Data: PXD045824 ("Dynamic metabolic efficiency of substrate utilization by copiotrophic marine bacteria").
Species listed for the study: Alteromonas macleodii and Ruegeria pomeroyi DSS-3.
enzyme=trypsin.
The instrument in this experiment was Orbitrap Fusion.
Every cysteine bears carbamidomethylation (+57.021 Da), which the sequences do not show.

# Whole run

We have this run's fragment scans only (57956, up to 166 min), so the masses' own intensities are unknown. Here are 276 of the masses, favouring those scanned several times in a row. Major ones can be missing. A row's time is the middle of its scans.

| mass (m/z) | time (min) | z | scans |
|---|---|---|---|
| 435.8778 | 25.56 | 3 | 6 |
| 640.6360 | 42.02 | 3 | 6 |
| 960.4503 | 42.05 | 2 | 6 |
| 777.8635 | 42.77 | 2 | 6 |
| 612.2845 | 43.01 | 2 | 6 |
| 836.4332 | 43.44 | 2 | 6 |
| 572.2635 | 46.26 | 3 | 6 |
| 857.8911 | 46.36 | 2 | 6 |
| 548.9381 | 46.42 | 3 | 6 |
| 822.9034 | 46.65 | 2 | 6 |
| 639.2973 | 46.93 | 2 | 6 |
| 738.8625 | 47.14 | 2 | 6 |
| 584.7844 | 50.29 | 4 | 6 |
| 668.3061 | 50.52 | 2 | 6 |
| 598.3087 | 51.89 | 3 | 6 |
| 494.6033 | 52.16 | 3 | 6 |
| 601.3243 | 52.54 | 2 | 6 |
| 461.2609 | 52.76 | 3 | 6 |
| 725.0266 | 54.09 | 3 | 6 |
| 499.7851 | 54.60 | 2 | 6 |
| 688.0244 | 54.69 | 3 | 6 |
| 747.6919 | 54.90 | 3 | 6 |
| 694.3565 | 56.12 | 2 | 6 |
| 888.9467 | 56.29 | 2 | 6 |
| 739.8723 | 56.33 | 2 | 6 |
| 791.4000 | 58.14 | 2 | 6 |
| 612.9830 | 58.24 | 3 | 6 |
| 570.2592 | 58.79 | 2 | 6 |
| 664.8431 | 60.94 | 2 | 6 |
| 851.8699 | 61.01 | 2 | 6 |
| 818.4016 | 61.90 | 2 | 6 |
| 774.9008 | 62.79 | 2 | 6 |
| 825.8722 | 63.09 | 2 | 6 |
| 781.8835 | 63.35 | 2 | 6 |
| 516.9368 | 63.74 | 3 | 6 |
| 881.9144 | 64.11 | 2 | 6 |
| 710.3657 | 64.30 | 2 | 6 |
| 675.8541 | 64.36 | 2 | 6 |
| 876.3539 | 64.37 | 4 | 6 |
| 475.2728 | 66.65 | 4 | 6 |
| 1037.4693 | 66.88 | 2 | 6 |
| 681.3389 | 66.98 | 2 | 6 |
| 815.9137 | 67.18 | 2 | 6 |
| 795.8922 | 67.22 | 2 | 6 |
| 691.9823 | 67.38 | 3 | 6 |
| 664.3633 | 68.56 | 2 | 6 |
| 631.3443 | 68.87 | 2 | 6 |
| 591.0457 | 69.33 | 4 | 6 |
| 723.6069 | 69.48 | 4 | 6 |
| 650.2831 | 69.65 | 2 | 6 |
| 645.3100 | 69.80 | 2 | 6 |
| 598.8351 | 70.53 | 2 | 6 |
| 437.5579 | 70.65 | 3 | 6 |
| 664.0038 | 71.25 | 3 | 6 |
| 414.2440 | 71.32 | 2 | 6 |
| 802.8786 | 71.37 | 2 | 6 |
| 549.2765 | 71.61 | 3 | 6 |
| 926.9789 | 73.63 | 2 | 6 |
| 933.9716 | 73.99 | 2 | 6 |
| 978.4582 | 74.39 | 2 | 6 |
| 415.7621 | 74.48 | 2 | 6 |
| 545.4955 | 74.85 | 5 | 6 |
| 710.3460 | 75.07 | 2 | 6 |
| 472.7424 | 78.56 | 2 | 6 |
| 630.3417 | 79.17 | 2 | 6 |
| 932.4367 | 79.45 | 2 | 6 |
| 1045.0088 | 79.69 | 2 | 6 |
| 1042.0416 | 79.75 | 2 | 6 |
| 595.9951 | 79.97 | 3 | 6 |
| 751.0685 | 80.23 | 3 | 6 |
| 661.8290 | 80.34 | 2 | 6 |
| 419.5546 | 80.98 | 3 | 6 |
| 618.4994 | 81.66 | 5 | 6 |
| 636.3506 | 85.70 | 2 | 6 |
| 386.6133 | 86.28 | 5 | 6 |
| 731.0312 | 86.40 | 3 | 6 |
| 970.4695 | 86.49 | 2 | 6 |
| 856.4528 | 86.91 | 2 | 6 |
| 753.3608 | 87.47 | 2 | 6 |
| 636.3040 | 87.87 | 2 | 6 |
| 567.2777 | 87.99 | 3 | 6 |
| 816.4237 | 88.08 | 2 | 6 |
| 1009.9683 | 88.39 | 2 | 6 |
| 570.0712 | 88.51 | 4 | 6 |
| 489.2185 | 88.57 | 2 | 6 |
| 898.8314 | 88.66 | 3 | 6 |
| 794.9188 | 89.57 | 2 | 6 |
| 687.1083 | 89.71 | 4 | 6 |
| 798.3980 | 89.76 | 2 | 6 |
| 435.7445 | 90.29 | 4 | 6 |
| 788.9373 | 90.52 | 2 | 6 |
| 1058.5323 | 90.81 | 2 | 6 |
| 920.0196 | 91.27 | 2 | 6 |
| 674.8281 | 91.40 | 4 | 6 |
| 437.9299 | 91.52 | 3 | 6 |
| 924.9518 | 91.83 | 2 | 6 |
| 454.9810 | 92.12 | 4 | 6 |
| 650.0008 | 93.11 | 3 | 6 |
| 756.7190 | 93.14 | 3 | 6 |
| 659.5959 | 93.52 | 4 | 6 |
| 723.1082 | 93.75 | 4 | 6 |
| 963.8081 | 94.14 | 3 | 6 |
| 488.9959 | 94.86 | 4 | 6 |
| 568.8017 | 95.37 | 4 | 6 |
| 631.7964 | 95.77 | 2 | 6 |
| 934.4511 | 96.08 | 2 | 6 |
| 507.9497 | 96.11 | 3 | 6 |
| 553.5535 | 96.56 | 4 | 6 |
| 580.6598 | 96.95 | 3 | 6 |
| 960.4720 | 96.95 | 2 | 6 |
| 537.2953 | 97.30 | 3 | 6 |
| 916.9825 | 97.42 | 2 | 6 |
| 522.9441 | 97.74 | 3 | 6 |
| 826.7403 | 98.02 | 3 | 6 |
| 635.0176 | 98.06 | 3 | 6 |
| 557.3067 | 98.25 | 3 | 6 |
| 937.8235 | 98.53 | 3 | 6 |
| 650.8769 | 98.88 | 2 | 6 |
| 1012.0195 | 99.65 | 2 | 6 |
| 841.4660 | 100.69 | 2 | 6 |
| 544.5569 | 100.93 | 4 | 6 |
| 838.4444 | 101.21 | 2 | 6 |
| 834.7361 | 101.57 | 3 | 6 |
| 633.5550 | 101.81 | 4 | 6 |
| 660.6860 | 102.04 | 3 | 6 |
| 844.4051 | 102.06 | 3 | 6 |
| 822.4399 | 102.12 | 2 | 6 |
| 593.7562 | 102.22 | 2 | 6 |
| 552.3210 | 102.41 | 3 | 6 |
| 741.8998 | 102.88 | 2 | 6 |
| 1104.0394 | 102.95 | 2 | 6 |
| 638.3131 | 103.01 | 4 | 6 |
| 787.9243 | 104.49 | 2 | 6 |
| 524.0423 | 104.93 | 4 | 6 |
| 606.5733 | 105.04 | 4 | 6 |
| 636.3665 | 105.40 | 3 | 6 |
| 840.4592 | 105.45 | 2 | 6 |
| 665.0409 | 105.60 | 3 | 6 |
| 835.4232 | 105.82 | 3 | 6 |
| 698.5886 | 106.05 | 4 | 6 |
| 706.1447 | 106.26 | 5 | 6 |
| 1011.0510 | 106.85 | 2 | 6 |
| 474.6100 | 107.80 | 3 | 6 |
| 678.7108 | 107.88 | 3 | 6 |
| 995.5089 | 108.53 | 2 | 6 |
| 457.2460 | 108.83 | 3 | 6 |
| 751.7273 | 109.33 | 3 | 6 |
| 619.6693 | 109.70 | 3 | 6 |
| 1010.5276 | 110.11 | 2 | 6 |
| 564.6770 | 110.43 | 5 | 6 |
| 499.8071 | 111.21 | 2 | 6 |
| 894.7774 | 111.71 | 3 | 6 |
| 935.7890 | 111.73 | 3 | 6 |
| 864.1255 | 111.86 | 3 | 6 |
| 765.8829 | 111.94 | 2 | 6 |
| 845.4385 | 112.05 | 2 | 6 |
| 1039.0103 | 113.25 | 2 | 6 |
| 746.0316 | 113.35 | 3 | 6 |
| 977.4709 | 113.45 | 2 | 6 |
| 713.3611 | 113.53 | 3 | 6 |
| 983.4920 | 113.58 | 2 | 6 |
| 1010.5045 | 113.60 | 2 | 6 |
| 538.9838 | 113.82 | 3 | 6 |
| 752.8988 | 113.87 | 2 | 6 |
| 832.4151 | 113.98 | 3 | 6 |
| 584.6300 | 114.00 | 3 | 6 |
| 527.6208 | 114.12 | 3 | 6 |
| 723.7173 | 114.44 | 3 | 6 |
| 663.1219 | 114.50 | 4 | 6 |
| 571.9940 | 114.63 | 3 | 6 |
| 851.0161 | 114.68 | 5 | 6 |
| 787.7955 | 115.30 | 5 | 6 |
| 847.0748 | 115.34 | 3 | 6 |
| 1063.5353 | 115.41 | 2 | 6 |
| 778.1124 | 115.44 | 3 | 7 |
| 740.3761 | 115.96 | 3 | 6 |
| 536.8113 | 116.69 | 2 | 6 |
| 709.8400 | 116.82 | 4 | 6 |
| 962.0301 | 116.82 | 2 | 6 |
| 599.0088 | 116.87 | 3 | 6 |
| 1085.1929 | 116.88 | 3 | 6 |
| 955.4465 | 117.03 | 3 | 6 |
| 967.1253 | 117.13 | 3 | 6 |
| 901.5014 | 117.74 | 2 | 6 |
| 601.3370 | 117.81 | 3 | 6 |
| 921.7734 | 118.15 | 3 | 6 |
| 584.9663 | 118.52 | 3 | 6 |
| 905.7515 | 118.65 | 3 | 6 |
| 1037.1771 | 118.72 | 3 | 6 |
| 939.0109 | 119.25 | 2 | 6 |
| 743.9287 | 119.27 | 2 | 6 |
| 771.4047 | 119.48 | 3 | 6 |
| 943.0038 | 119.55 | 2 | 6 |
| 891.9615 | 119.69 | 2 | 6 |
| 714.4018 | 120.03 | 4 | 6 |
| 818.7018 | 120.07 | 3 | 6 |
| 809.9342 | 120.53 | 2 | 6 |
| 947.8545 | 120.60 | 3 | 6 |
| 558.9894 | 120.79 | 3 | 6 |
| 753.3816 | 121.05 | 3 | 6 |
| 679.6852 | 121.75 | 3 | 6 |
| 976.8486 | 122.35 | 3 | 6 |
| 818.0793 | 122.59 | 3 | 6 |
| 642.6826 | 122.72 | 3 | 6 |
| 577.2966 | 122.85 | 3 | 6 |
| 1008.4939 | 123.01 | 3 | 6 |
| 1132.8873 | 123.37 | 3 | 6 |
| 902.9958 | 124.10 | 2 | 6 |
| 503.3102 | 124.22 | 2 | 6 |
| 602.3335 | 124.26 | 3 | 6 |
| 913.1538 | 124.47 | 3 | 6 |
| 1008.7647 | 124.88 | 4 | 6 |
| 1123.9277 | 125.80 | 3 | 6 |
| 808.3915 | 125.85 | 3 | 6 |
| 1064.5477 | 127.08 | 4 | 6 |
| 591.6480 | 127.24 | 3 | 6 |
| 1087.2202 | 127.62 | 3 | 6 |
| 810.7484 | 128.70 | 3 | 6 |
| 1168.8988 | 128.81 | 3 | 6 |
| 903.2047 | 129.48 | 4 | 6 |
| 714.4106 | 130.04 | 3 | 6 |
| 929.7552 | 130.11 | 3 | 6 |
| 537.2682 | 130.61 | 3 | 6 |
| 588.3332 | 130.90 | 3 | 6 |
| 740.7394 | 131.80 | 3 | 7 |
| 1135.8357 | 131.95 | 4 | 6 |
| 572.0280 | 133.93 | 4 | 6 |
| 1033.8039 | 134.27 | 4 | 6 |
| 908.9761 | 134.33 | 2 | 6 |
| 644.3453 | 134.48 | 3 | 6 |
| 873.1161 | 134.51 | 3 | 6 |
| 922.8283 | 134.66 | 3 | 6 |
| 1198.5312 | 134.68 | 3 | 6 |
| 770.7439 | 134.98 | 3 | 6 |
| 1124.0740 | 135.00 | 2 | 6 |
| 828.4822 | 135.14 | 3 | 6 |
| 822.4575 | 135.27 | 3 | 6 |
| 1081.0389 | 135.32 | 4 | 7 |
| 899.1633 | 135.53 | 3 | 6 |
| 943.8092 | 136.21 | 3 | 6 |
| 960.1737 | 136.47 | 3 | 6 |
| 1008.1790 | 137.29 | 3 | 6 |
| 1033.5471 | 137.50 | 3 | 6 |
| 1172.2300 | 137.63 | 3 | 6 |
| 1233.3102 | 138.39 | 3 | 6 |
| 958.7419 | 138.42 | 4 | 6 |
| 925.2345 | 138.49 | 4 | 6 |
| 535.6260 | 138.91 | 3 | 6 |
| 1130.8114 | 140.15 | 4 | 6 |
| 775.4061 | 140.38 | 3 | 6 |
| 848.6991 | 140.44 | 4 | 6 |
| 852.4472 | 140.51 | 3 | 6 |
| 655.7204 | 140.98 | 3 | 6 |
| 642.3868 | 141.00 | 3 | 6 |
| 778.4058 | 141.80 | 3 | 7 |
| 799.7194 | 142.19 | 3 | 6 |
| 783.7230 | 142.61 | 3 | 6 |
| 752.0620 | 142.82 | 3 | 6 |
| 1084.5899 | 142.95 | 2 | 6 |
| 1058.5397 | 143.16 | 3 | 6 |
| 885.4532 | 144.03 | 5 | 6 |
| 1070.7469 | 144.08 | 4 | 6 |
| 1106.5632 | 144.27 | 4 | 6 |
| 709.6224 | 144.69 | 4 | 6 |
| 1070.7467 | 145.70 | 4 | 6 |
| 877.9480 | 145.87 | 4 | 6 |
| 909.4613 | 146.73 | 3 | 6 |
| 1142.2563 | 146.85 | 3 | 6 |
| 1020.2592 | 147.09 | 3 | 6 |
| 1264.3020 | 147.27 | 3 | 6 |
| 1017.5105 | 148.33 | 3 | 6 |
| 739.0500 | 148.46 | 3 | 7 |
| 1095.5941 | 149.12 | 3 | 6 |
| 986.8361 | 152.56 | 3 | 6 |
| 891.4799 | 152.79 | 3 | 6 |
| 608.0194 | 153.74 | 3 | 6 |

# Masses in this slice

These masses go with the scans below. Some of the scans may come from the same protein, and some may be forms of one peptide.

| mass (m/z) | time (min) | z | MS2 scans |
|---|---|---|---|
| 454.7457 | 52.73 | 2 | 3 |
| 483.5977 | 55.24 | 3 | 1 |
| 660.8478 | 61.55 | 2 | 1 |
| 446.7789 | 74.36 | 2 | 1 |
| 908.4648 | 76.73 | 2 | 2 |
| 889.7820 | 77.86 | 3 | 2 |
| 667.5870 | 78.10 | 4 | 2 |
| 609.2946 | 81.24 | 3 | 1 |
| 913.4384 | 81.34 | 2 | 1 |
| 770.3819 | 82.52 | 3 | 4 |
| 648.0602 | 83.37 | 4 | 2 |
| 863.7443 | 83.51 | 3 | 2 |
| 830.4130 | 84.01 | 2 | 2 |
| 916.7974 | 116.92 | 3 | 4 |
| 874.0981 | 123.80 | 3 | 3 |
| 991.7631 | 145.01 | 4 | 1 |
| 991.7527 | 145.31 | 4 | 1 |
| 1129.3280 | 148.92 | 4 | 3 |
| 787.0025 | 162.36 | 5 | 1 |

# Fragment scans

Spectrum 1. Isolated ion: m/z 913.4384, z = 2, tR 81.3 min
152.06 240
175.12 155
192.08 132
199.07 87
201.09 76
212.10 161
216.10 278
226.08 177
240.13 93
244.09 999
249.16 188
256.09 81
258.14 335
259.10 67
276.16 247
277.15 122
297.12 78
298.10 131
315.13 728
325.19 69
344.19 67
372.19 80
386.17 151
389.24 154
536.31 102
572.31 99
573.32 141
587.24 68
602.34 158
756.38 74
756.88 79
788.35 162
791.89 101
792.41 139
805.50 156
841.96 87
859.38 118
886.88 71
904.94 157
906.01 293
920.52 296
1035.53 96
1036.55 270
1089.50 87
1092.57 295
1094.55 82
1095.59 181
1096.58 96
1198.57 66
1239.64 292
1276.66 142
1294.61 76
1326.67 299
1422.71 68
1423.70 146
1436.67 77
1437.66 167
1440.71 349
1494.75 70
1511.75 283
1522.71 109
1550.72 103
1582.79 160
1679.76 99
Sequences that fit:
1. NEAANSFGDDRIFIEK (99%)
Fragment annotation: int. EA (201.09), a2 (216.10), b2-18 (226.08), b2 (244.09), y2-18 (258.14), y2 (276.16), b3-18 (297.12), b3-17 (298.10), b3 (315.13), b4 (386.17), y3 (389.24), y4 (536.31), b6 (587.24), y13^2 (756.38), y13^2 isotope (756.88), y14^2 (791.89), y6 (805.50), prec-17^2 (904.94), y7 (920.52), y8 (1035.53), y9 (1092.57), y10 (1239.64), y11 (1326.67), y12-18 (1422.71), y12-17 (1423.70), b13 (1437.66), y12 (1440.71), y13 (1511.75), b14 (1550.72), y14 (1582.79), b15 (1679.76)

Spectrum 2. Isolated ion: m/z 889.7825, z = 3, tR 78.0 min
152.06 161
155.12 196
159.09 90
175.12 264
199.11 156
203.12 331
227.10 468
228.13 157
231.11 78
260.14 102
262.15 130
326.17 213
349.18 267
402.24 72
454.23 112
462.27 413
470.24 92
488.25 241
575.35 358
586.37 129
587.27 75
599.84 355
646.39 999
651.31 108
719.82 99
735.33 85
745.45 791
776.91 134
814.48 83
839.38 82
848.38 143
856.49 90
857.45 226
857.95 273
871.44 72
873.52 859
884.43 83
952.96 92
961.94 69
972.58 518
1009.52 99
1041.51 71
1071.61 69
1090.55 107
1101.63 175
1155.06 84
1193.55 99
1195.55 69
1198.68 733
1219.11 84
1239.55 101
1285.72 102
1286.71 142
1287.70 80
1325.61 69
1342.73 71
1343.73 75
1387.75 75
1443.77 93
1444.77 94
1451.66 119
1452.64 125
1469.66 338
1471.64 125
Sequences that fit:
1. VMKEYGTKDGDTGSPEVQVAILSSR (99%)
Fragment annotation: y1 (175.12), int. PE-28 (199.11), a2 (203.12), int. PE (227.10), int. VQ (228.13), b2 (231.11), int. MK (260.14), y2 (262.15), int. PEV (326.17), y3 (349.18), int. PEVQ (454.23), y4 (462.27), b4-18 (470.24), b4 (488.25), y5 (575.35), y11^2 (599.84), y6 (646.39), b5 (651.31), b14^2 (735.33), y7 (745.45), b16-18^2 (839.38), b16^2 (848.38), y8-17 (856.49), y8 (873.52), b18^2 (961.94), y9 (972.58), y21^2 (1090.55), y10 (1101.63), y22^2 (1155.06), y11 (1198.68), y23^2 (1219.11), y12 (1285.72), y12 isotope (1286.71), b12 (1325.61), y13 (1342.73), y13 isotope (1343.73), y14 (1443.77), y14 isotope (1444.77), b14-18 (1451.66), b14-17 (1452.64), b14 (1469.66)

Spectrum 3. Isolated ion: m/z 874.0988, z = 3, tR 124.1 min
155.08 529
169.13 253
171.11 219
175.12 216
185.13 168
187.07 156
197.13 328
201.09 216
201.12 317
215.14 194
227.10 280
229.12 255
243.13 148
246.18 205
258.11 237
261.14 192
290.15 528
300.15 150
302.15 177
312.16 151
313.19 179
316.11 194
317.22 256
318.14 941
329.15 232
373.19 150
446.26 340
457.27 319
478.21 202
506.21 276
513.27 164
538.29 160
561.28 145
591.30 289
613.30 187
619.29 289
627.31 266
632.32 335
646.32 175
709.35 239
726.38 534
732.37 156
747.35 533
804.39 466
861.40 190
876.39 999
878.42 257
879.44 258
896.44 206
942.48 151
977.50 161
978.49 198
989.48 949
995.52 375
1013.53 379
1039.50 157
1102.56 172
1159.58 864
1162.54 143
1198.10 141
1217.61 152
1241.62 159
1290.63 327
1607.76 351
Sequences that fit:
1. IAQEANVSTVPGYMGLIEDADEAVK (99%)
Fragment annotation: int. PG (155.08), int. VP-28 (169.13), int. GL (171.11), b2 (185.13), int. DA (187.07), int. VP (197.13), int. EA (201.09), int. TV (201.12), int. IE-28 (215.14), int. IE (243.13), y2 (246.18), int. QE (258.11), int. EAV (300.15), int. MGL (302.15), b3 (313.19), int. EDA (316.11), y3 (317.22), int. PGY (318.14), int. AQE (329.15), y4 (446.26), int. PGYMG (506.21), b5 (513.27), y5 (561.28), int. PGYMGL (619.29), b6 (627.31), y6 (632.32), b7-17 (709.35), b7 (726.38), y7 (747.35), y15^2 (804.39), y8 (876.39), b9-18 (896.44), y9 (989.48), b10-18 (995.52), b10 (1013.53), y10 (1102.56), y11 (1159.58), y12 (1290.63), y15 (1607.76)

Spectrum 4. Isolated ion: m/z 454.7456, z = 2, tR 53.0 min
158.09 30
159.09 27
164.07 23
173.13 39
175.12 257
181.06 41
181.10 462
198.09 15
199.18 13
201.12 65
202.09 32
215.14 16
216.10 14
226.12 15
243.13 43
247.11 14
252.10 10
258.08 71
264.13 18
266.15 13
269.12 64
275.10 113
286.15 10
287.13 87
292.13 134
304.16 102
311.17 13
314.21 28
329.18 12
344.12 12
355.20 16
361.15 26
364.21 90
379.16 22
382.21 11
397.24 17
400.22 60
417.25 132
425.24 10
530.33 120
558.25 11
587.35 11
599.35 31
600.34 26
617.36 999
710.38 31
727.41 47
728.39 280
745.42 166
Sequences that fit:
1. YQSLIER (99%)
Fragment annotation: y1-17 (158.09), int. SL-28 (173.13), y1 (175.12), int. QS-18 (198.09), int. SL (201.12), int. IE-28 (215.14), int. QS (216.10), int. IE (243.13), a2 (264.13), b2-17 (275.10), y2-18 (286.15), y2-17 (287.13), b2 (292.13), y2 (304.16), int. QSL-18 (311.17), int. SLI (314.21), int. QSL (329.18), b3-18 (361.15), y6-18^2 (364.21), b3 (379.16), y3-17 (400.22), y3 (417.25), y4 (530.33), y5-18 (599.35), y5 (617.36), y6-18 (727.41), y6-17 (728.39), y6 (745.42)

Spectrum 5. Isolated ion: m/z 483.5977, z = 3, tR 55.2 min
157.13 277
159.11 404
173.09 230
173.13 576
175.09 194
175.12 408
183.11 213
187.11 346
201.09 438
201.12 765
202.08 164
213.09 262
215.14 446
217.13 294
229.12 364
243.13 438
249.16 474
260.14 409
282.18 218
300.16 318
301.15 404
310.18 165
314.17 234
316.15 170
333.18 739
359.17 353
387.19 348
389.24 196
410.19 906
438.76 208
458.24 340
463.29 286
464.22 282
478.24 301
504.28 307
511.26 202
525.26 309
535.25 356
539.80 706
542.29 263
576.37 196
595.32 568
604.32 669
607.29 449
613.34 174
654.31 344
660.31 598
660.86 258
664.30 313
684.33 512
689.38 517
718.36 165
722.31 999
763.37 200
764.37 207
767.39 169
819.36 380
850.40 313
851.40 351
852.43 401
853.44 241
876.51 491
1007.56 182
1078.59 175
Sequences that fit:
1. GAIEAMGDKITSKK (99%)
Fragment annotation: y8^2 (438.76), y4 (463.29), y9^2 (504.28), y10^2 (539.80), y5 (576.37), y11-18^2 (595.32), y11^2 (604.32), y12^2 (660.86), y8 (876.51), y9 (1007.56), y10 (1078.59)
Looks chimeric with: SDRVPEIDQTYK (3+), giving y2 (310.18), b3 (359.17), b4 (458.24), y5 (654.31), b6 (684.33), y6 (767.39)

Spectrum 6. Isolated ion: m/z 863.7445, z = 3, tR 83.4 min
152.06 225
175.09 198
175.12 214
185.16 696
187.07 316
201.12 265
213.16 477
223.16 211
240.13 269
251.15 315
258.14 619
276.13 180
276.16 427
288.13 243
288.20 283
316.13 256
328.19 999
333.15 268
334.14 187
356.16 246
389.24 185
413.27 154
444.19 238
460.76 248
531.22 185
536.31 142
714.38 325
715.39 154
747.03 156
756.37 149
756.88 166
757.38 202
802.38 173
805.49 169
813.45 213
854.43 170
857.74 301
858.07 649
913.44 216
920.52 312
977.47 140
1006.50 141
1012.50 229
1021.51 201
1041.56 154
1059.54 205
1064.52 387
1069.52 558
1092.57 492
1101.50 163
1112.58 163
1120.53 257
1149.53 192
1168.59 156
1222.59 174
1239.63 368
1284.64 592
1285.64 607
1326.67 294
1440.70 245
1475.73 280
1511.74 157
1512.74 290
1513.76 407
Against scan 1, this peptide measures about 763.35 Da heavier. Shared peaks include that scan's y6, y7, y9, y10, y11, y12, y13 and y13^2. Shifted by that mass: scan 1's b4 to 1149.53 (b11 here).
Sequences that fit:
1. EGFQSSKNEAANSFGDDRIFIEK (99%)
Fragment annotation: b2 (187.07), y2-18 (258.14), y2 (276.16), b3-18 (316.13), int. GFQ (333.15), b3 (334.14), y3 (389.24), b4-18 (444.19), y7^2 (460.76), b5-18 (531.22), y4 (536.31), y13^2 (756.37), y13^2 isotope (756.88), y13^2 2nd isotope (757.38), y6 (805.49), prec-18^3 (857.74), prec-17^3 (858.07), y16^2 (913.44), y7 (920.52), y17^2 (977.47), y18-17^2 (1012.50), y19^2 (1064.52), y9 (1092.57), b11 (1149.53), y10-17 (1222.59), y10 (1239.63), y11 (1326.67), y12 (1440.70), y13 (1511.74)

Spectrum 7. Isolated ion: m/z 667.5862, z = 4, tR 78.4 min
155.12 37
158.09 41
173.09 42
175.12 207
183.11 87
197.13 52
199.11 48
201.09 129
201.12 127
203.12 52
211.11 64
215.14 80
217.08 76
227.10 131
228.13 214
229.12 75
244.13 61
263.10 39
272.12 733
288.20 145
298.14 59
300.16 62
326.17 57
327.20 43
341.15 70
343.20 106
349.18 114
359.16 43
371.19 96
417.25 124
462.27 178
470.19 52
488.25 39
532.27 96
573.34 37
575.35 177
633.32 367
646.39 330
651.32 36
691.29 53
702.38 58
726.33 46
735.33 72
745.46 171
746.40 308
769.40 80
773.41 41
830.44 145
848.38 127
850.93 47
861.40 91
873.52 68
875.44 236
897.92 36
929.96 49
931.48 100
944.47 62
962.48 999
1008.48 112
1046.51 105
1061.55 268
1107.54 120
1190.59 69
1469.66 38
Same neutral mass as scan 2, in a different charge state and at about the same time. Shared peaks include that scan's b16^2, y1, y3, y4, y5, y6, y7 and y8.
Sequences that fit:
1. VMKEYGTKDGDTGSPEVQVAILSSR (90%)
Fragment annotation: y1-17 (158.09), y1 (175.12), a2 (203.12), int. PEV (326.17), int. VQV (327.20), y3 (349.18), y4 (462.27), b4 (488.25), y5 (575.35), y6 (646.39), b5 (651.32), b14-18^2 (726.33), b14^2 (735.33), y7 (745.46), b16^2 (848.38), y8 (873.52), b17^2 (897.92), b14 (1469.66)
Looks chimeric with: AAEVSEITDEIR (2+), giving b3 (272.12), y2 (288.20), b4 (371.19), y3 (417.25), y4 (532.27), y5 (633.32), y6 (746.40), y7 (875.44), y8 (962.48), y9 (1061.55), y10 (1190.59)

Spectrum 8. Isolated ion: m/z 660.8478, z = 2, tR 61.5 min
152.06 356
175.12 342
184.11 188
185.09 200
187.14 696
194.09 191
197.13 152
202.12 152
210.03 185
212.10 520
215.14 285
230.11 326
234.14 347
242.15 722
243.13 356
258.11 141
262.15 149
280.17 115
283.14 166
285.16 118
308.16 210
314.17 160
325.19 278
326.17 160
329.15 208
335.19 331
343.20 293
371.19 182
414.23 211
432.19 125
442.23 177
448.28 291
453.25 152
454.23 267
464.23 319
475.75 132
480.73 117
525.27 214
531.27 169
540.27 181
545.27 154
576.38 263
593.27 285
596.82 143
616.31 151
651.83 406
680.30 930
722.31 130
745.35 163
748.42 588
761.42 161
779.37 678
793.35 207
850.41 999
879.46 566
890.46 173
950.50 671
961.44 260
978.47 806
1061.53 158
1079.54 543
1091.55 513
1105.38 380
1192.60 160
Relative to scan 5, this peptide measures about 128.09 Da lighter. Moved by the same mass: that scan's y4 to 335.19 (y3 here), y5 to 448.28 (y4 here), y8 to 748.42 (y7 here), y9 to 879.46 (y8 here), y10 to 950.50 (y9 here).
Sequences that fit:
1. GAIEAMGDKITSK (99%)
Fragment annotation: y2 (234.14), b3 (242.15), int. AIE (314.17), y3 (335.19), b4 (371.19), a5 (414.23), int. MGDK (432.19), b5 (442.23), y4 (448.28), y9^2 (475.75), y10-18^2 (531.27), y10^2 (540.27), y5 (576.38), y11^2 (596.82), y7 (748.42), y8 (879.46), y9 (950.50), y10-18 (1061.53), y10 (1079.54)
Looks chimeric with: QTIQAVSESAMR (2+), giving y1 (175.12), b2 (230.11), b3 (343.20), y4 (464.23), y5 (593.27), y6 (680.30), y7 (779.37), y8 (850.41), y9 (978.47), y10 (1091.55), y11 (1192.60)

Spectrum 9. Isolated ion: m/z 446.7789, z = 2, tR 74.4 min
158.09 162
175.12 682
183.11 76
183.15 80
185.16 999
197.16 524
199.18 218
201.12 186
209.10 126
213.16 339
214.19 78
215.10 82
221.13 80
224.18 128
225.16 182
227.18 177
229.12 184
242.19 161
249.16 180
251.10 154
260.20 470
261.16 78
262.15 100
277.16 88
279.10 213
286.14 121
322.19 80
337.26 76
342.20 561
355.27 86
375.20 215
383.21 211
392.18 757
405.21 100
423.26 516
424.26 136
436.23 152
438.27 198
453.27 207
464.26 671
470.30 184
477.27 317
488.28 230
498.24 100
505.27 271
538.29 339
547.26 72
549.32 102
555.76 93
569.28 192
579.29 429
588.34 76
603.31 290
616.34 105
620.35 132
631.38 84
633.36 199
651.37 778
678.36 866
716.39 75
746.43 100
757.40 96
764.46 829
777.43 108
Sequences that fit:
1. KLLDYLK (99%)
Fragment annotation: a2 (214.19), b2-18 (224.18), b2-17 (225.16), b2 (242.19), y2 (260.20), b3-18 (337.26), int. LLD (342.20), b3 (355.27), int. LDY (392.18), y3 (423.26), prec-17^2 (438.27), b4-17 (453.27), b4 (470.30), int. LLDY (505.27), y4 (538.29), b5-17 (616.34), b5 (633.36), y5 (651.37), y6 (764.46)
Looks chimeric with: LAHNLAIDLAER (3+), giving y1 (175.12), b3 (322.19), y3 (375.20), b4 (436.23), y4 (488.28), b5 (549.32), y5 (603.31), b6 (620.35), y6 (716.39)

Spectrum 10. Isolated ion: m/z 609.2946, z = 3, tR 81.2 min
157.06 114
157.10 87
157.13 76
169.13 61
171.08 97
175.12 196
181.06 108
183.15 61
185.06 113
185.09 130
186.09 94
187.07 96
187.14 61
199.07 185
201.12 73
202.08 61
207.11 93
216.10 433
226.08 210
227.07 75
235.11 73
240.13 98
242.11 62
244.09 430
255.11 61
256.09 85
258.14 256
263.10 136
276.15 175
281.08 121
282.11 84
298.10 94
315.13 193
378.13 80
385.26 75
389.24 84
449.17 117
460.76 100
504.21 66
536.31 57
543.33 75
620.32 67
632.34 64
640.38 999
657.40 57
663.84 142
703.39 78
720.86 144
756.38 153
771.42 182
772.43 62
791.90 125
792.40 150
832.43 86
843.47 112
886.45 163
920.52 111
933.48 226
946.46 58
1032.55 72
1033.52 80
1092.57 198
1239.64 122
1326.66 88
The same neutral mass as scan 1, in a different charge state and at about the same time. Recurring here: that scan's y3, y4, y7, y9, y10, y11, y13^2 and y14^2.
Sequences that fit:
1. NEAANSFGDDRIFIEK (99%)
Fragment annotation: a2 (216.10), b2-18 (226.08), b2-17 (227.07), b2 (244.09), y2-18 (258.14), y2 (276.15), b3-17 (298.10), b3 (315.13), y3 (389.24), y7^2 (460.76), y4 (536.31), y10^2 (620.32), y11^2 (663.84), y12^2 (720.86), y13^2 (756.38), y14^2 (791.90), y14^2 isotope (792.40), y7 (920.52), y9 (1092.57), y10 (1239.64), y11 (1326.66)
Looks chimeric with: ADFDMPGTPIR (2+), giving y1 (175.12), b2 (187.07), y3 (385.26), b4 (449.17), y5 (543.33), y6 (640.38), y7 (771.42), y8 (886.45)

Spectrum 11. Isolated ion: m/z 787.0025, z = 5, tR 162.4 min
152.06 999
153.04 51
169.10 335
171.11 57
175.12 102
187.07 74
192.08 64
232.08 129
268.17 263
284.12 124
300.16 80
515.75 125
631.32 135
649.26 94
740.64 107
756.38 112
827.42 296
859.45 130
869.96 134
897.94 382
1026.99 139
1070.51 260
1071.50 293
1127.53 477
Sequences that fit: unassigned

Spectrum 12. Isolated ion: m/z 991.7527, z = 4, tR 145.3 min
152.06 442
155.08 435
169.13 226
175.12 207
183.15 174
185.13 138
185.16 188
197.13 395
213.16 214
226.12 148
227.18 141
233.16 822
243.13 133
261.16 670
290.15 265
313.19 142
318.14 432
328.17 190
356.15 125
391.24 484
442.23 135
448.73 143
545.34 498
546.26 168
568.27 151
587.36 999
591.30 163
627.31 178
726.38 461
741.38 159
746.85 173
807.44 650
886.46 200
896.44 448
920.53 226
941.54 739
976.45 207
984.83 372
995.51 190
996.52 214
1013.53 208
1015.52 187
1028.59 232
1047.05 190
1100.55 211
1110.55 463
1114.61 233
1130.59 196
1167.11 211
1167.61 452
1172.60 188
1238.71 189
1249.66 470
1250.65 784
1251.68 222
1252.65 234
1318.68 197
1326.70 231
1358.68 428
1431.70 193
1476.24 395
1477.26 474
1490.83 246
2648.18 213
Compared with scan 3, this peptide measures about 1343.71 Da heavier. The peaks in common include that scan's b2, b3, b6, b7 and b10. Moved by the same mass, divided by the ion's charge: scan 3's y15^2 to 1476.24 (y27^2 here).
Sequences that fit:
1. IAQEANVSTVPGYMGLIEDADEAVKISNQIGYPVMIK (90%)
Fragment annotation: b2 (185.13), b3 (313.19), int. PGY (318.14), int. PVM (328.17), y3 (391.24), b4 (442.23), y5 (587.36), b6 (627.31), b7 (726.38), y7 (807.44), b9-18 (896.44), y8 (920.53), b10-18 (995.51), b10-18 isotope (996.52), b10 (1013.53), y21^2 (1167.11), b12 (1167.61), y11 (1249.66), y27^2 (1476.24), y13 (1490.83)

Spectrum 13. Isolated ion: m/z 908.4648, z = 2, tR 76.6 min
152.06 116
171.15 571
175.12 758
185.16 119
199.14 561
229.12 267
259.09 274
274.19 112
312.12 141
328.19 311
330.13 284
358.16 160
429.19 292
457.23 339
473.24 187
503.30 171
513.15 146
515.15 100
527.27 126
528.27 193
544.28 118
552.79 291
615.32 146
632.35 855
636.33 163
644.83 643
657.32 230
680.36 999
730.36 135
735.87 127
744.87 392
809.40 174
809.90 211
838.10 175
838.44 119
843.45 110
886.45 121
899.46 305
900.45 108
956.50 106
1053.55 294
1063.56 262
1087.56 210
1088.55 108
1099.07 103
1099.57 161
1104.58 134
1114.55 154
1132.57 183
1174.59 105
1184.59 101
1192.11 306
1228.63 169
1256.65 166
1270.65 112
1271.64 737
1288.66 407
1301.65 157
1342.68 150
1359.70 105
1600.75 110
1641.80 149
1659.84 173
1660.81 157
Sequences that fit:
1. VVEEAPSPFLDEATRR (99%)
Fragment annotation: a2 (171.15), y1 (175.12), b2 (199.14), int. VE (229.12), int. EE (259.09), int. EEA-18 (312.12), b3 (328.19), int. EEA (330.13), int. VEE (358.16), int. VEEA (429.19), b4 (457.23), int. PFLD (473.24), y4 (503.30), b5 (528.27), y9-17^2 (544.28), y9^2 (552.79), y5-17 (615.32), y5 (632.35), y11-17^2 (636.33), y11^2 (644.83), int. PSPFLD (657.32), y12^2 (680.36), y6-17 (730.36), y13-18^2 (735.87), y13^2 (744.87), b8 (809.40), prec-18^2 (899.46), y9-17 (1087.56), y9 (1104.58), y10-17 (1174.59), b11 (1184.59), y11-18 (1270.65), y11-17 (1271.64), y11 (1288.66), y12-17 (1342.68), y12 (1359.70), y14-17 (1600.75), b15 (1641.80)

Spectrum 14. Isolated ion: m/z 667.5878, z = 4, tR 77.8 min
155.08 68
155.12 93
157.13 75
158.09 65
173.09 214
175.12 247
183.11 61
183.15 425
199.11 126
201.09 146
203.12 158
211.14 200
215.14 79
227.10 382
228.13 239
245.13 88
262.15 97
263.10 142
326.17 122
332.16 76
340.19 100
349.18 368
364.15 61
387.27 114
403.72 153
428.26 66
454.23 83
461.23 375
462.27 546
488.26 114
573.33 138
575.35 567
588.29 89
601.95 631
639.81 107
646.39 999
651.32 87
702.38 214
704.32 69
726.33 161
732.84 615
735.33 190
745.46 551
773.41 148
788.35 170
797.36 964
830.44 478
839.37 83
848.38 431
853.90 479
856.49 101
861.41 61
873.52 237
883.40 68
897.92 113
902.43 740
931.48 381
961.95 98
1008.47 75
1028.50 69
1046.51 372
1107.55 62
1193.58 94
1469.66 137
Same neutral mass as scan 2, at another charge and at about the same time. Shared peaks include scan 2's y1, y2, y3, y4, y5, y6, y7 and y8.
Sequences that fit:
1. VMKEYGTKDGDTGSPEVQVAILSSR (99%)
Fragment annotation: y1-17 (158.09), y1 (175.12), a2 (203.12), y2-17 (245.13), y2 (262.15), int. PEV (326.17), y3-17 (332.16), y3 (349.18), y8-18^2 (428.26), int. PEVQ (454.23), y4 (462.27), b4 (488.26), y5 (575.35), y6 (646.39), b5 (651.32), b14-18^2 (726.33), b14^2 (735.33), y7 (745.46), b16-18^2 (839.37), b16^2 (848.38), y8-17 (856.49), y8 (873.52), b17^2 (897.92), b18^2 (961.95), b14 (1469.66)

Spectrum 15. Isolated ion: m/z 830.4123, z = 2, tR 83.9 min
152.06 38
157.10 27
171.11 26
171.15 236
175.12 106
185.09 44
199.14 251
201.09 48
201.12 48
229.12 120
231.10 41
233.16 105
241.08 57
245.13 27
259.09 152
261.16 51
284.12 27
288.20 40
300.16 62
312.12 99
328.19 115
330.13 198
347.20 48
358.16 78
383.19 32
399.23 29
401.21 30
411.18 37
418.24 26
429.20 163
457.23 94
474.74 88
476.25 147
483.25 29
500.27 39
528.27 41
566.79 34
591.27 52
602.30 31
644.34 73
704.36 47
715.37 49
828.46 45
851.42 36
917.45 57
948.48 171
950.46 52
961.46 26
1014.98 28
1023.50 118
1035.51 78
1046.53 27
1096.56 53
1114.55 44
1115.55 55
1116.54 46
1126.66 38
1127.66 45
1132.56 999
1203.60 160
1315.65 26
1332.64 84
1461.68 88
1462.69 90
Relative to scan 13, the neutral mass is about 156.11 Da lighter. Shared peaks include that scan's b2, b3, b5 and y1. Shifted by that mass, divided by the ion's charge: that scan's y4 to 347.20 (y3 here), y5 to 476.25 (y4 here), y9 to 948.48 (y8 here), y9^2 to 474.74 (y8^2 here), y11 to 1132.56 (y10 here).
Sequences that fit:
1. VVEEAPSPFLDEATR (99%)
Fragment annotation: int. PS-28 (157.10), a2 (171.15), y1 (175.12), int. PS (185.09), b2 (199.14), int. EA (201.09), int. VE-28 (201.12), int. VE (229.12), int. EE-28 (231.10), int. EE-18 (241.08), int. PF (245.13), int. EE (259.09), int. EEA-18 (312.12), b3 (328.19), int. EEA (330.13), y3 (347.20), int. VEE (358.16), int. VEEA (429.20), y8^2 (474.74), y4 (476.25), a5 (500.27), b5 (528.27), y10^2 (566.79), y5 (591.27), y11^2 (602.30), y6 (704.36), y7 (851.42), y8 (948.48), y9 (1035.51), y10-18 (1114.55), y10-18 isotope (1115.55), y10 (1132.56), y11 (1203.60), y12 (1332.64), y13 (1461.68), y13 isotope (1462.69)
Looks chimeric with: FLADPDHTDRLDHMLAPETAAR (3+), giving b2 (261.16), y4 (418.24), y6 (644.34), y7 (715.37), y8 (828.46), y10 (1096.56)

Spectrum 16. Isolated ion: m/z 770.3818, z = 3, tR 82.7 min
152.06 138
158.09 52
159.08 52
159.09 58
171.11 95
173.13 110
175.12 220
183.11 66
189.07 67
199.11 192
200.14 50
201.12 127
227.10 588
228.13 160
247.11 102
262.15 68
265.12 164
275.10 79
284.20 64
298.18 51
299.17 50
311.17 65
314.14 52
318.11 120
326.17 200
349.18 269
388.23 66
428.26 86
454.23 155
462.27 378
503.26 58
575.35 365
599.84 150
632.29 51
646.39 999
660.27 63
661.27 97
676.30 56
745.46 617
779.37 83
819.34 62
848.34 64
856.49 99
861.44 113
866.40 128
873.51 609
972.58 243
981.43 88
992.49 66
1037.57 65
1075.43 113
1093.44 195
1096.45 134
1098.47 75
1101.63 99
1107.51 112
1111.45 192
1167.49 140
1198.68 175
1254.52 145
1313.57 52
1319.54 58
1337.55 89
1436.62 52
Compared with scan 7, this peptide measures about 358.19 Da lighter. The peaks in common include scan 7's y1, y3, y4, y5, y6, y7 and y8. Moved by the same mass: that scan's b14 to 1111.45 (b11 here).
Sequences that fit:
1. EYGTKDGDTGSPEVQVAILSSR (99%)
Fragment annotation: y1-17 (158.09), int. GT (159.08), int. VA (171.11), int. LS-28 (173.13), y1 (175.12), int. LS-18 (183.11), int. PE-28 (199.11), int. VQ-28 (200.14), int. LS (201.12), int. PE (227.10), int. VQ (228.13), y2 (262.15), a2 (265.12), b2-18 (275.10), int. VAI (284.20), int. QVA (299.17), int. SPE (314.14), int. PEV (326.17), y3 (349.18), y8-18^2 (428.26), int. PEVQ (454.23), y4 (462.27), y5 (575.35), y11^2 (599.84), y6 (646.39), b13-18^2 (660.27), y7 (745.46), b8-18 (848.34), y8-17 (856.49), y8 (873.51), y9 (972.58), b11-18 (1093.44), y10 (1101.63), b11 (1111.45), y11 (1198.68), b13-18 (1319.54), b13 (1337.55), b14 (1436.62)

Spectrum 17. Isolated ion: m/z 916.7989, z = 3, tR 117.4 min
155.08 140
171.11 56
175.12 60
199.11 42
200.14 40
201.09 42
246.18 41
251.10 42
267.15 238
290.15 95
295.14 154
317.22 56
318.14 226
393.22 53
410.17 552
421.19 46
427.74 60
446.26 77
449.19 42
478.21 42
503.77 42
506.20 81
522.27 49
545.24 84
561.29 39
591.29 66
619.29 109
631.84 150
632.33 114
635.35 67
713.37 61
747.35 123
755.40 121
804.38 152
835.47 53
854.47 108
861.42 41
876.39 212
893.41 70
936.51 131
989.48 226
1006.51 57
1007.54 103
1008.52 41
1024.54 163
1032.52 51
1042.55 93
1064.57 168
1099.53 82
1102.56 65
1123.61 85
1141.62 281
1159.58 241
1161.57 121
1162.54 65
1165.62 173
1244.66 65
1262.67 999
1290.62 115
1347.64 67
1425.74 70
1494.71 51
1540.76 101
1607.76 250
Relative to scan 3, the neutral mass is about 128.10 Da heavier. Shared peaks include scan 3's y7, y8, y9, y10, y11, y12, y15 and y15^2. Moved by the same mass: that scan's b6 to 755.40 (b7 here), b7 to 854.47 (b8 here), b10 to 1141.62 (b11 here).
Sequences that fit:
1. KIAQEANVSTVPGYMGLIEDADEAVK (99%)
Fragment annotation: y2 (246.18), y3 (317.22), int. PGY (318.14), b8^2 (427.74), y4 (446.26), int. PGYM (449.19), int. PGYMG (506.20), y5 (561.29), int. PGYMGL (619.29), y6 (632.33), y7 (747.35), b7 (755.40), y15^2 (804.38), b8 (854.47), y8 (876.39), y9 (989.48), b10-18 (1024.54), b10 (1042.55), y10 (1102.56), b11-18 (1123.61), b11 (1141.62), y11 (1159.58), y12 (1290.62), y15 (1607.76)

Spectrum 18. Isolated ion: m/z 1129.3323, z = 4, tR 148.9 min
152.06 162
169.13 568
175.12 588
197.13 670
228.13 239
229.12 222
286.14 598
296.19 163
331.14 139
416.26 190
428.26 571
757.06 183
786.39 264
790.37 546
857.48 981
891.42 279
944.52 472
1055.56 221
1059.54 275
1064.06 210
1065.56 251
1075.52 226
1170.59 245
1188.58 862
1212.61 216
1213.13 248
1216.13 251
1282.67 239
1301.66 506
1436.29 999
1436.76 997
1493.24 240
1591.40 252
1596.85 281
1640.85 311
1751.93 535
Sequences that fit: not identified

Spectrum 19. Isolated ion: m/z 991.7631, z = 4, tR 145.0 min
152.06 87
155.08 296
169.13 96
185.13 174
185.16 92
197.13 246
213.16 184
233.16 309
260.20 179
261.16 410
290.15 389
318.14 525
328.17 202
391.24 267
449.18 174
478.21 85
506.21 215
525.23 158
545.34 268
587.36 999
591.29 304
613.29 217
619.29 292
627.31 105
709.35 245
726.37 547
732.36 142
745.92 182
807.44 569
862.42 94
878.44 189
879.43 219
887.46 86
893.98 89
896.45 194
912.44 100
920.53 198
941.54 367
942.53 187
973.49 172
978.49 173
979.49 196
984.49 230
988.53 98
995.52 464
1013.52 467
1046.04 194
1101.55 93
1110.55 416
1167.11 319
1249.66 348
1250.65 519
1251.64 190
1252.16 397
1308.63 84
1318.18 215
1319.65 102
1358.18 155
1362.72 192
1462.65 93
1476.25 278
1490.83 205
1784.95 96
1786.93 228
Same precursor as scan 12 and at about the same time. Recurring here: scan 12's y3, y5, y7, y8, y11, y13, y21^2 and y27^2.
Sequences that fit:
1. IAQEANVSTVPGYMGLIEDADEAVKISNQIGYPVMIK (90%)
Fragment annotation: int. PG (155.08), int. VP-28 (169.13), b2 (185.13), int. VP (197.13), y2 (260.20), int. PGY (318.14), int. PVM (328.17), y3 (391.24), int. PGYM (449.18), int. PGYMG (506.21), y5 (587.36), int. PGYMGL (619.29), b6 (627.31), b7-17 (709.35), b7 (726.37), y13^2 (745.92), y7 (807.44), b9-18 (896.45), y8 (920.53), y27^3 (984.49), y18^2 (988.53), b10-18 (995.52), b10 (1013.52), y19^2 (1046.04), y20-18^2 (1101.55), y20^2 (1110.55), y21^2 (1167.11), y11 (1249.66), y23^2 (1252.16), b26^2 (1358.18), y12 (1362.72), y27^2 (1476.25), y13 (1490.83)

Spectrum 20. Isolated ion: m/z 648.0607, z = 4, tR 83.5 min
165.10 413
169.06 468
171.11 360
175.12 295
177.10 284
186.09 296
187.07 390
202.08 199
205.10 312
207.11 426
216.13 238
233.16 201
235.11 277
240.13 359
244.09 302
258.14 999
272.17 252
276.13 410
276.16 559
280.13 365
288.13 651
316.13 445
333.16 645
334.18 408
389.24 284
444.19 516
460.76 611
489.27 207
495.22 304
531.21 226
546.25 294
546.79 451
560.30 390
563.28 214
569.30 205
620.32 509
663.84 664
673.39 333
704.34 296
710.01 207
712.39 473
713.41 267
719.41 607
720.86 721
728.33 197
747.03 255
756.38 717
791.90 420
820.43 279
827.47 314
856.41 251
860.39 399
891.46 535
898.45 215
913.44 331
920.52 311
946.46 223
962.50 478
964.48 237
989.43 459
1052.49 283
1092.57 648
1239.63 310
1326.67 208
The same neutral mass as scan 6, at another charge and at about the same time. The peaks in common include scan 6's y3, y7, y7^2, y9, y10, y11, y13^2 and y16^2.
Sequences that fit:
1. EGFQSSKNEAANSFGDDRIFIEK (99%)
Fragment annotation: b2-18 (169.06), int. GF-28 (177.10), int. AN (186.09), b2 (187.07), int. NS (202.08), int. GF (205.10), int. SF-28 (207.11), int. SK (216.13), int. SF (235.11), int. NE (244.09), y2-18 (258.14), int. FQ (276.13), y2 (276.16), b3-18 (316.13), int. GFQ (333.16), y3 (389.24), b4-18 (444.19), y7^2 (460.76), b9-18^2 (495.22), b5-18 (531.21), y9^2 (546.79), y10^2 (620.32), y11^2 (663.84), y19^3 (710.01), y12^2 (720.86), y13^2 (756.38), y14^2 (791.90), y15^2 (856.41), b8-18 (860.39), y16^2 (913.44), y7 (920.52), b9-18 (989.43), y9 (1092.57), y10 (1239.63), y11 (1326.67)

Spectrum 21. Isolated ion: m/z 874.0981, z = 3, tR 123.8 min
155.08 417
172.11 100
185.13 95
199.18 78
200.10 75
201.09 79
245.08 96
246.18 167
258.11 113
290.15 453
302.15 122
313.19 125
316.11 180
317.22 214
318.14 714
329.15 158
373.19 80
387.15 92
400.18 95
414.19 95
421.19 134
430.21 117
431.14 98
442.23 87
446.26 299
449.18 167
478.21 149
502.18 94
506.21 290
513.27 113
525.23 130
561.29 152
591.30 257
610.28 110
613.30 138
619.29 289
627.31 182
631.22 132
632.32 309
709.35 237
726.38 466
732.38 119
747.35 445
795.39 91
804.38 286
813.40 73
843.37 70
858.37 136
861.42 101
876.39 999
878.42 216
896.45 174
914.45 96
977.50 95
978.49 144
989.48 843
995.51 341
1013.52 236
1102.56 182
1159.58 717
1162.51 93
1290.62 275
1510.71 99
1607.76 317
Same precursor as scan 3 and at about the same time. Shared peaks include scan 3's y7, y8, y9, y10, y11, y12, y15 and y15^2.
Sequences that fit:
1. IAQEANVSTVPGYMGLIEDADEAVK (99%)
Fragment annotation: int. PG (155.08), int. AQ-28 (172.11), b2 (185.13), int. AQ (200.10), int. EA (201.09), int. ED (245.08), y2 (246.18), int. QE (258.11), int. MGL (302.15), b3 (313.19), int. EDA (316.11), y3 (317.22), int. PGY (318.14), int. AQE (329.15), int. ADEA (387.15), int. AQEA (400.18), int. EDAD (431.14), b4 (442.23), y4 (446.26), int. PGYM (449.18), int. PGYMG (506.21), b5 (513.27), y5 (561.29), b6-17 (610.28), int. PGYMGL (619.29), b6 (627.31), y6 (632.32), b7-17 (709.35), b7 (726.38), y7 (747.35), b8-18 (795.39), y15^2 (804.38), b8 (813.40), y8 (876.39), b9-18 (896.45), y9 (989.48), b10-18 (995.51), b10 (1013.52), y10 (1102.56), y11 (1159.58), y12 (1290.62), y14 (1510.71), y15 (1607.76)

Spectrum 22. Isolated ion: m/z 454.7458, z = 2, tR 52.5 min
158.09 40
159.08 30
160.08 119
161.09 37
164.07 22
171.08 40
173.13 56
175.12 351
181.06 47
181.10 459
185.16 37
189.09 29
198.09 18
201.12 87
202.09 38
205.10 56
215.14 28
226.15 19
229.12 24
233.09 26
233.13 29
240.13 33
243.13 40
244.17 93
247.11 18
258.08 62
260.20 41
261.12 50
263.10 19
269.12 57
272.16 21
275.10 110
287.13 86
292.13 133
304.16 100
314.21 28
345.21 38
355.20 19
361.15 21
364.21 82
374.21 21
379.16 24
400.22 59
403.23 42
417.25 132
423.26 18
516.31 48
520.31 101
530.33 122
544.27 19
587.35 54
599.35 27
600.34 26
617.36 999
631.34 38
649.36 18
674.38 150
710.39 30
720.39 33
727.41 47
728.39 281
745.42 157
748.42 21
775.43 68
Same precursor as scan 4. Shared peaks include that scan's b2, b3, y1, y2, y3, y4, y5 and y6.
Sequences that fit:
1. YQSLIER (99%)
Fragment annotation: y1-17 (158.09), int. SL-28 (173.13), y1 (175.12), int. SL (201.12), int. IE-28 (215.14), int. IE (243.13), b2-17 (275.10), y2-17 (287.13), b2 (292.13), y2 (304.16), int. SLI (314.21), b3-18 (361.15), y6-18^2 (364.21), b3 (379.16), y3-17 (400.22), y3 (417.25), y4 (530.33), y5-18 (599.35), y5 (617.36), y6-18 (727.41), y6-17 (728.39), y6 (745.42)
Looks chimeric with: MTSALIDR (2+), giving b2 (233.09), y3 (403.23), y4 (516.31), y5 (587.35), y6 (674.38), y7 (775.43)

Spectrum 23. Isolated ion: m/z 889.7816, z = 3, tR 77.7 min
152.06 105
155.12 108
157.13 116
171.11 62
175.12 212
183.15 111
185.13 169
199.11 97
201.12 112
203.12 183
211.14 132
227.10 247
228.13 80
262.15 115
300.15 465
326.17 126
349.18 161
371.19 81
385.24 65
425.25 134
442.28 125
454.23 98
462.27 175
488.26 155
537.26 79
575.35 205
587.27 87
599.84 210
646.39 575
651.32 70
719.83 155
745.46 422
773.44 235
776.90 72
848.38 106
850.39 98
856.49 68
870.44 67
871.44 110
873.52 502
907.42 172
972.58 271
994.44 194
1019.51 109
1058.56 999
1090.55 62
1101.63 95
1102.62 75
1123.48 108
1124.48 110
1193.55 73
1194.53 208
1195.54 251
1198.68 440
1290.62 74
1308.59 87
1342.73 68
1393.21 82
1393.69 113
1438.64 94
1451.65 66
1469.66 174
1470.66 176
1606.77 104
Same neutral mass as scan 14, in a different charge state and at about the same time. The peaks in common include that scan's y1, y2, y3, y4, y5, y6, y7 and y8.
Sequences that fit:
1. VMKEYGTKDGDTGSPEVQVAILSSR (99%)
Fragment annotation: int. AI-28 (157.13), int. VA (171.11), y1 (175.12), int. AI (185.13), int. PE-28 (199.11), int. LS (201.12), a2 (203.12), int. PE (227.10), int. VQ (228.13), y2 (262.15), int. PEV (326.17), y3 (349.18), int. AILS (385.24), int. PEVQ (454.23), y4 (462.27), b4 (488.26), y5 (575.35), y11^2 (599.84), y6 (646.39), b5 (651.32), y7 (745.46), b16^2 (848.38), y8-17 (856.49), y8 (873.52), y9 (972.58), y21^2 (1090.55), y10 (1101.63), y11 (1198.68), b12-17 (1308.59), y13 (1342.73), b14-18 (1451.65), b14 (1469.66), b14 isotope (1470.66)

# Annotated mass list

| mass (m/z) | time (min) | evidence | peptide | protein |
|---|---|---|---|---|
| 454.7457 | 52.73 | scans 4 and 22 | YQSLIER | rpsO |
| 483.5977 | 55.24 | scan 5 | GAIEAMGDKITSKK | pccA |
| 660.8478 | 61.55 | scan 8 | GAIEAMGDKITSK | pccA |
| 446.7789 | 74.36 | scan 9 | KLLDYLK | rpsO |
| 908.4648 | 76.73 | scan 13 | VVEEAPSPFLDEATRR | pccA |
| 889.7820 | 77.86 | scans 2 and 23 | VMKEYGTKDGDTGSPEVQVAILSSR | rpsO |
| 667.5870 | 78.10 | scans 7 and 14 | VMKEYGTKDGDTGSPEVQVAILSSR | rpsO |
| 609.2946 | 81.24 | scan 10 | NEAANSFGDDRIFIEK | pccA |
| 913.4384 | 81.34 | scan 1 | NEAANSFGDDRIFIEK | pccA |
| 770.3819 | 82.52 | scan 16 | EYGTKDGDTGSPEVQVAILSSR | rpsO |
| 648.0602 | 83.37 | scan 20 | EGFQSSKNEAANSFGDDRIFIEK | pccA |
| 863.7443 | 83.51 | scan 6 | EGFQSSKNEAANSFGDDRIFIEK | pccA |
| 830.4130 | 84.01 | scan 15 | VVEEAPSPFLDEATR | pccA |
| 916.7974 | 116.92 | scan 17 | KIAQEANVSTVPGYMGLIEDADEAVK | pccA |
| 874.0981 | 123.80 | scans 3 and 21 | IAQEANVSTVPGYMGLIEDADEAVK | pccA |
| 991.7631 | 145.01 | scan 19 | IAQEANVSTVPGYMGLIEDADEAVKISNQIGYPVMIK | pccA |
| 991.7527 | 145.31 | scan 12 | IAQEANVSTVPGYMGLIEDADEAVKISNQIGYPVMIK | pccA |
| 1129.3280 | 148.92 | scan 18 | no label | - |
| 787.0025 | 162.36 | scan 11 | no label | - |

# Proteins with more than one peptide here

- Scans 1, 3, 5, 6, 8, 10, 12, 13, 15, 17, 19, 20 and 21: 9 peptides of Propionyl-CoA carboxylase alpha chain (pccA, Q5LUF3). These scans cover residues 108-158, 179-201 and 238-253 of its 681 residues.
- Scans 2, 4, 7, 9, 14, 16, 22 and 23: 4 peptides of Small ribosomal subunit protein uS15 (rpsO, Q5LLT1). These scans cover residues 11-35, 65-71 and 78-84 of its 89 residues.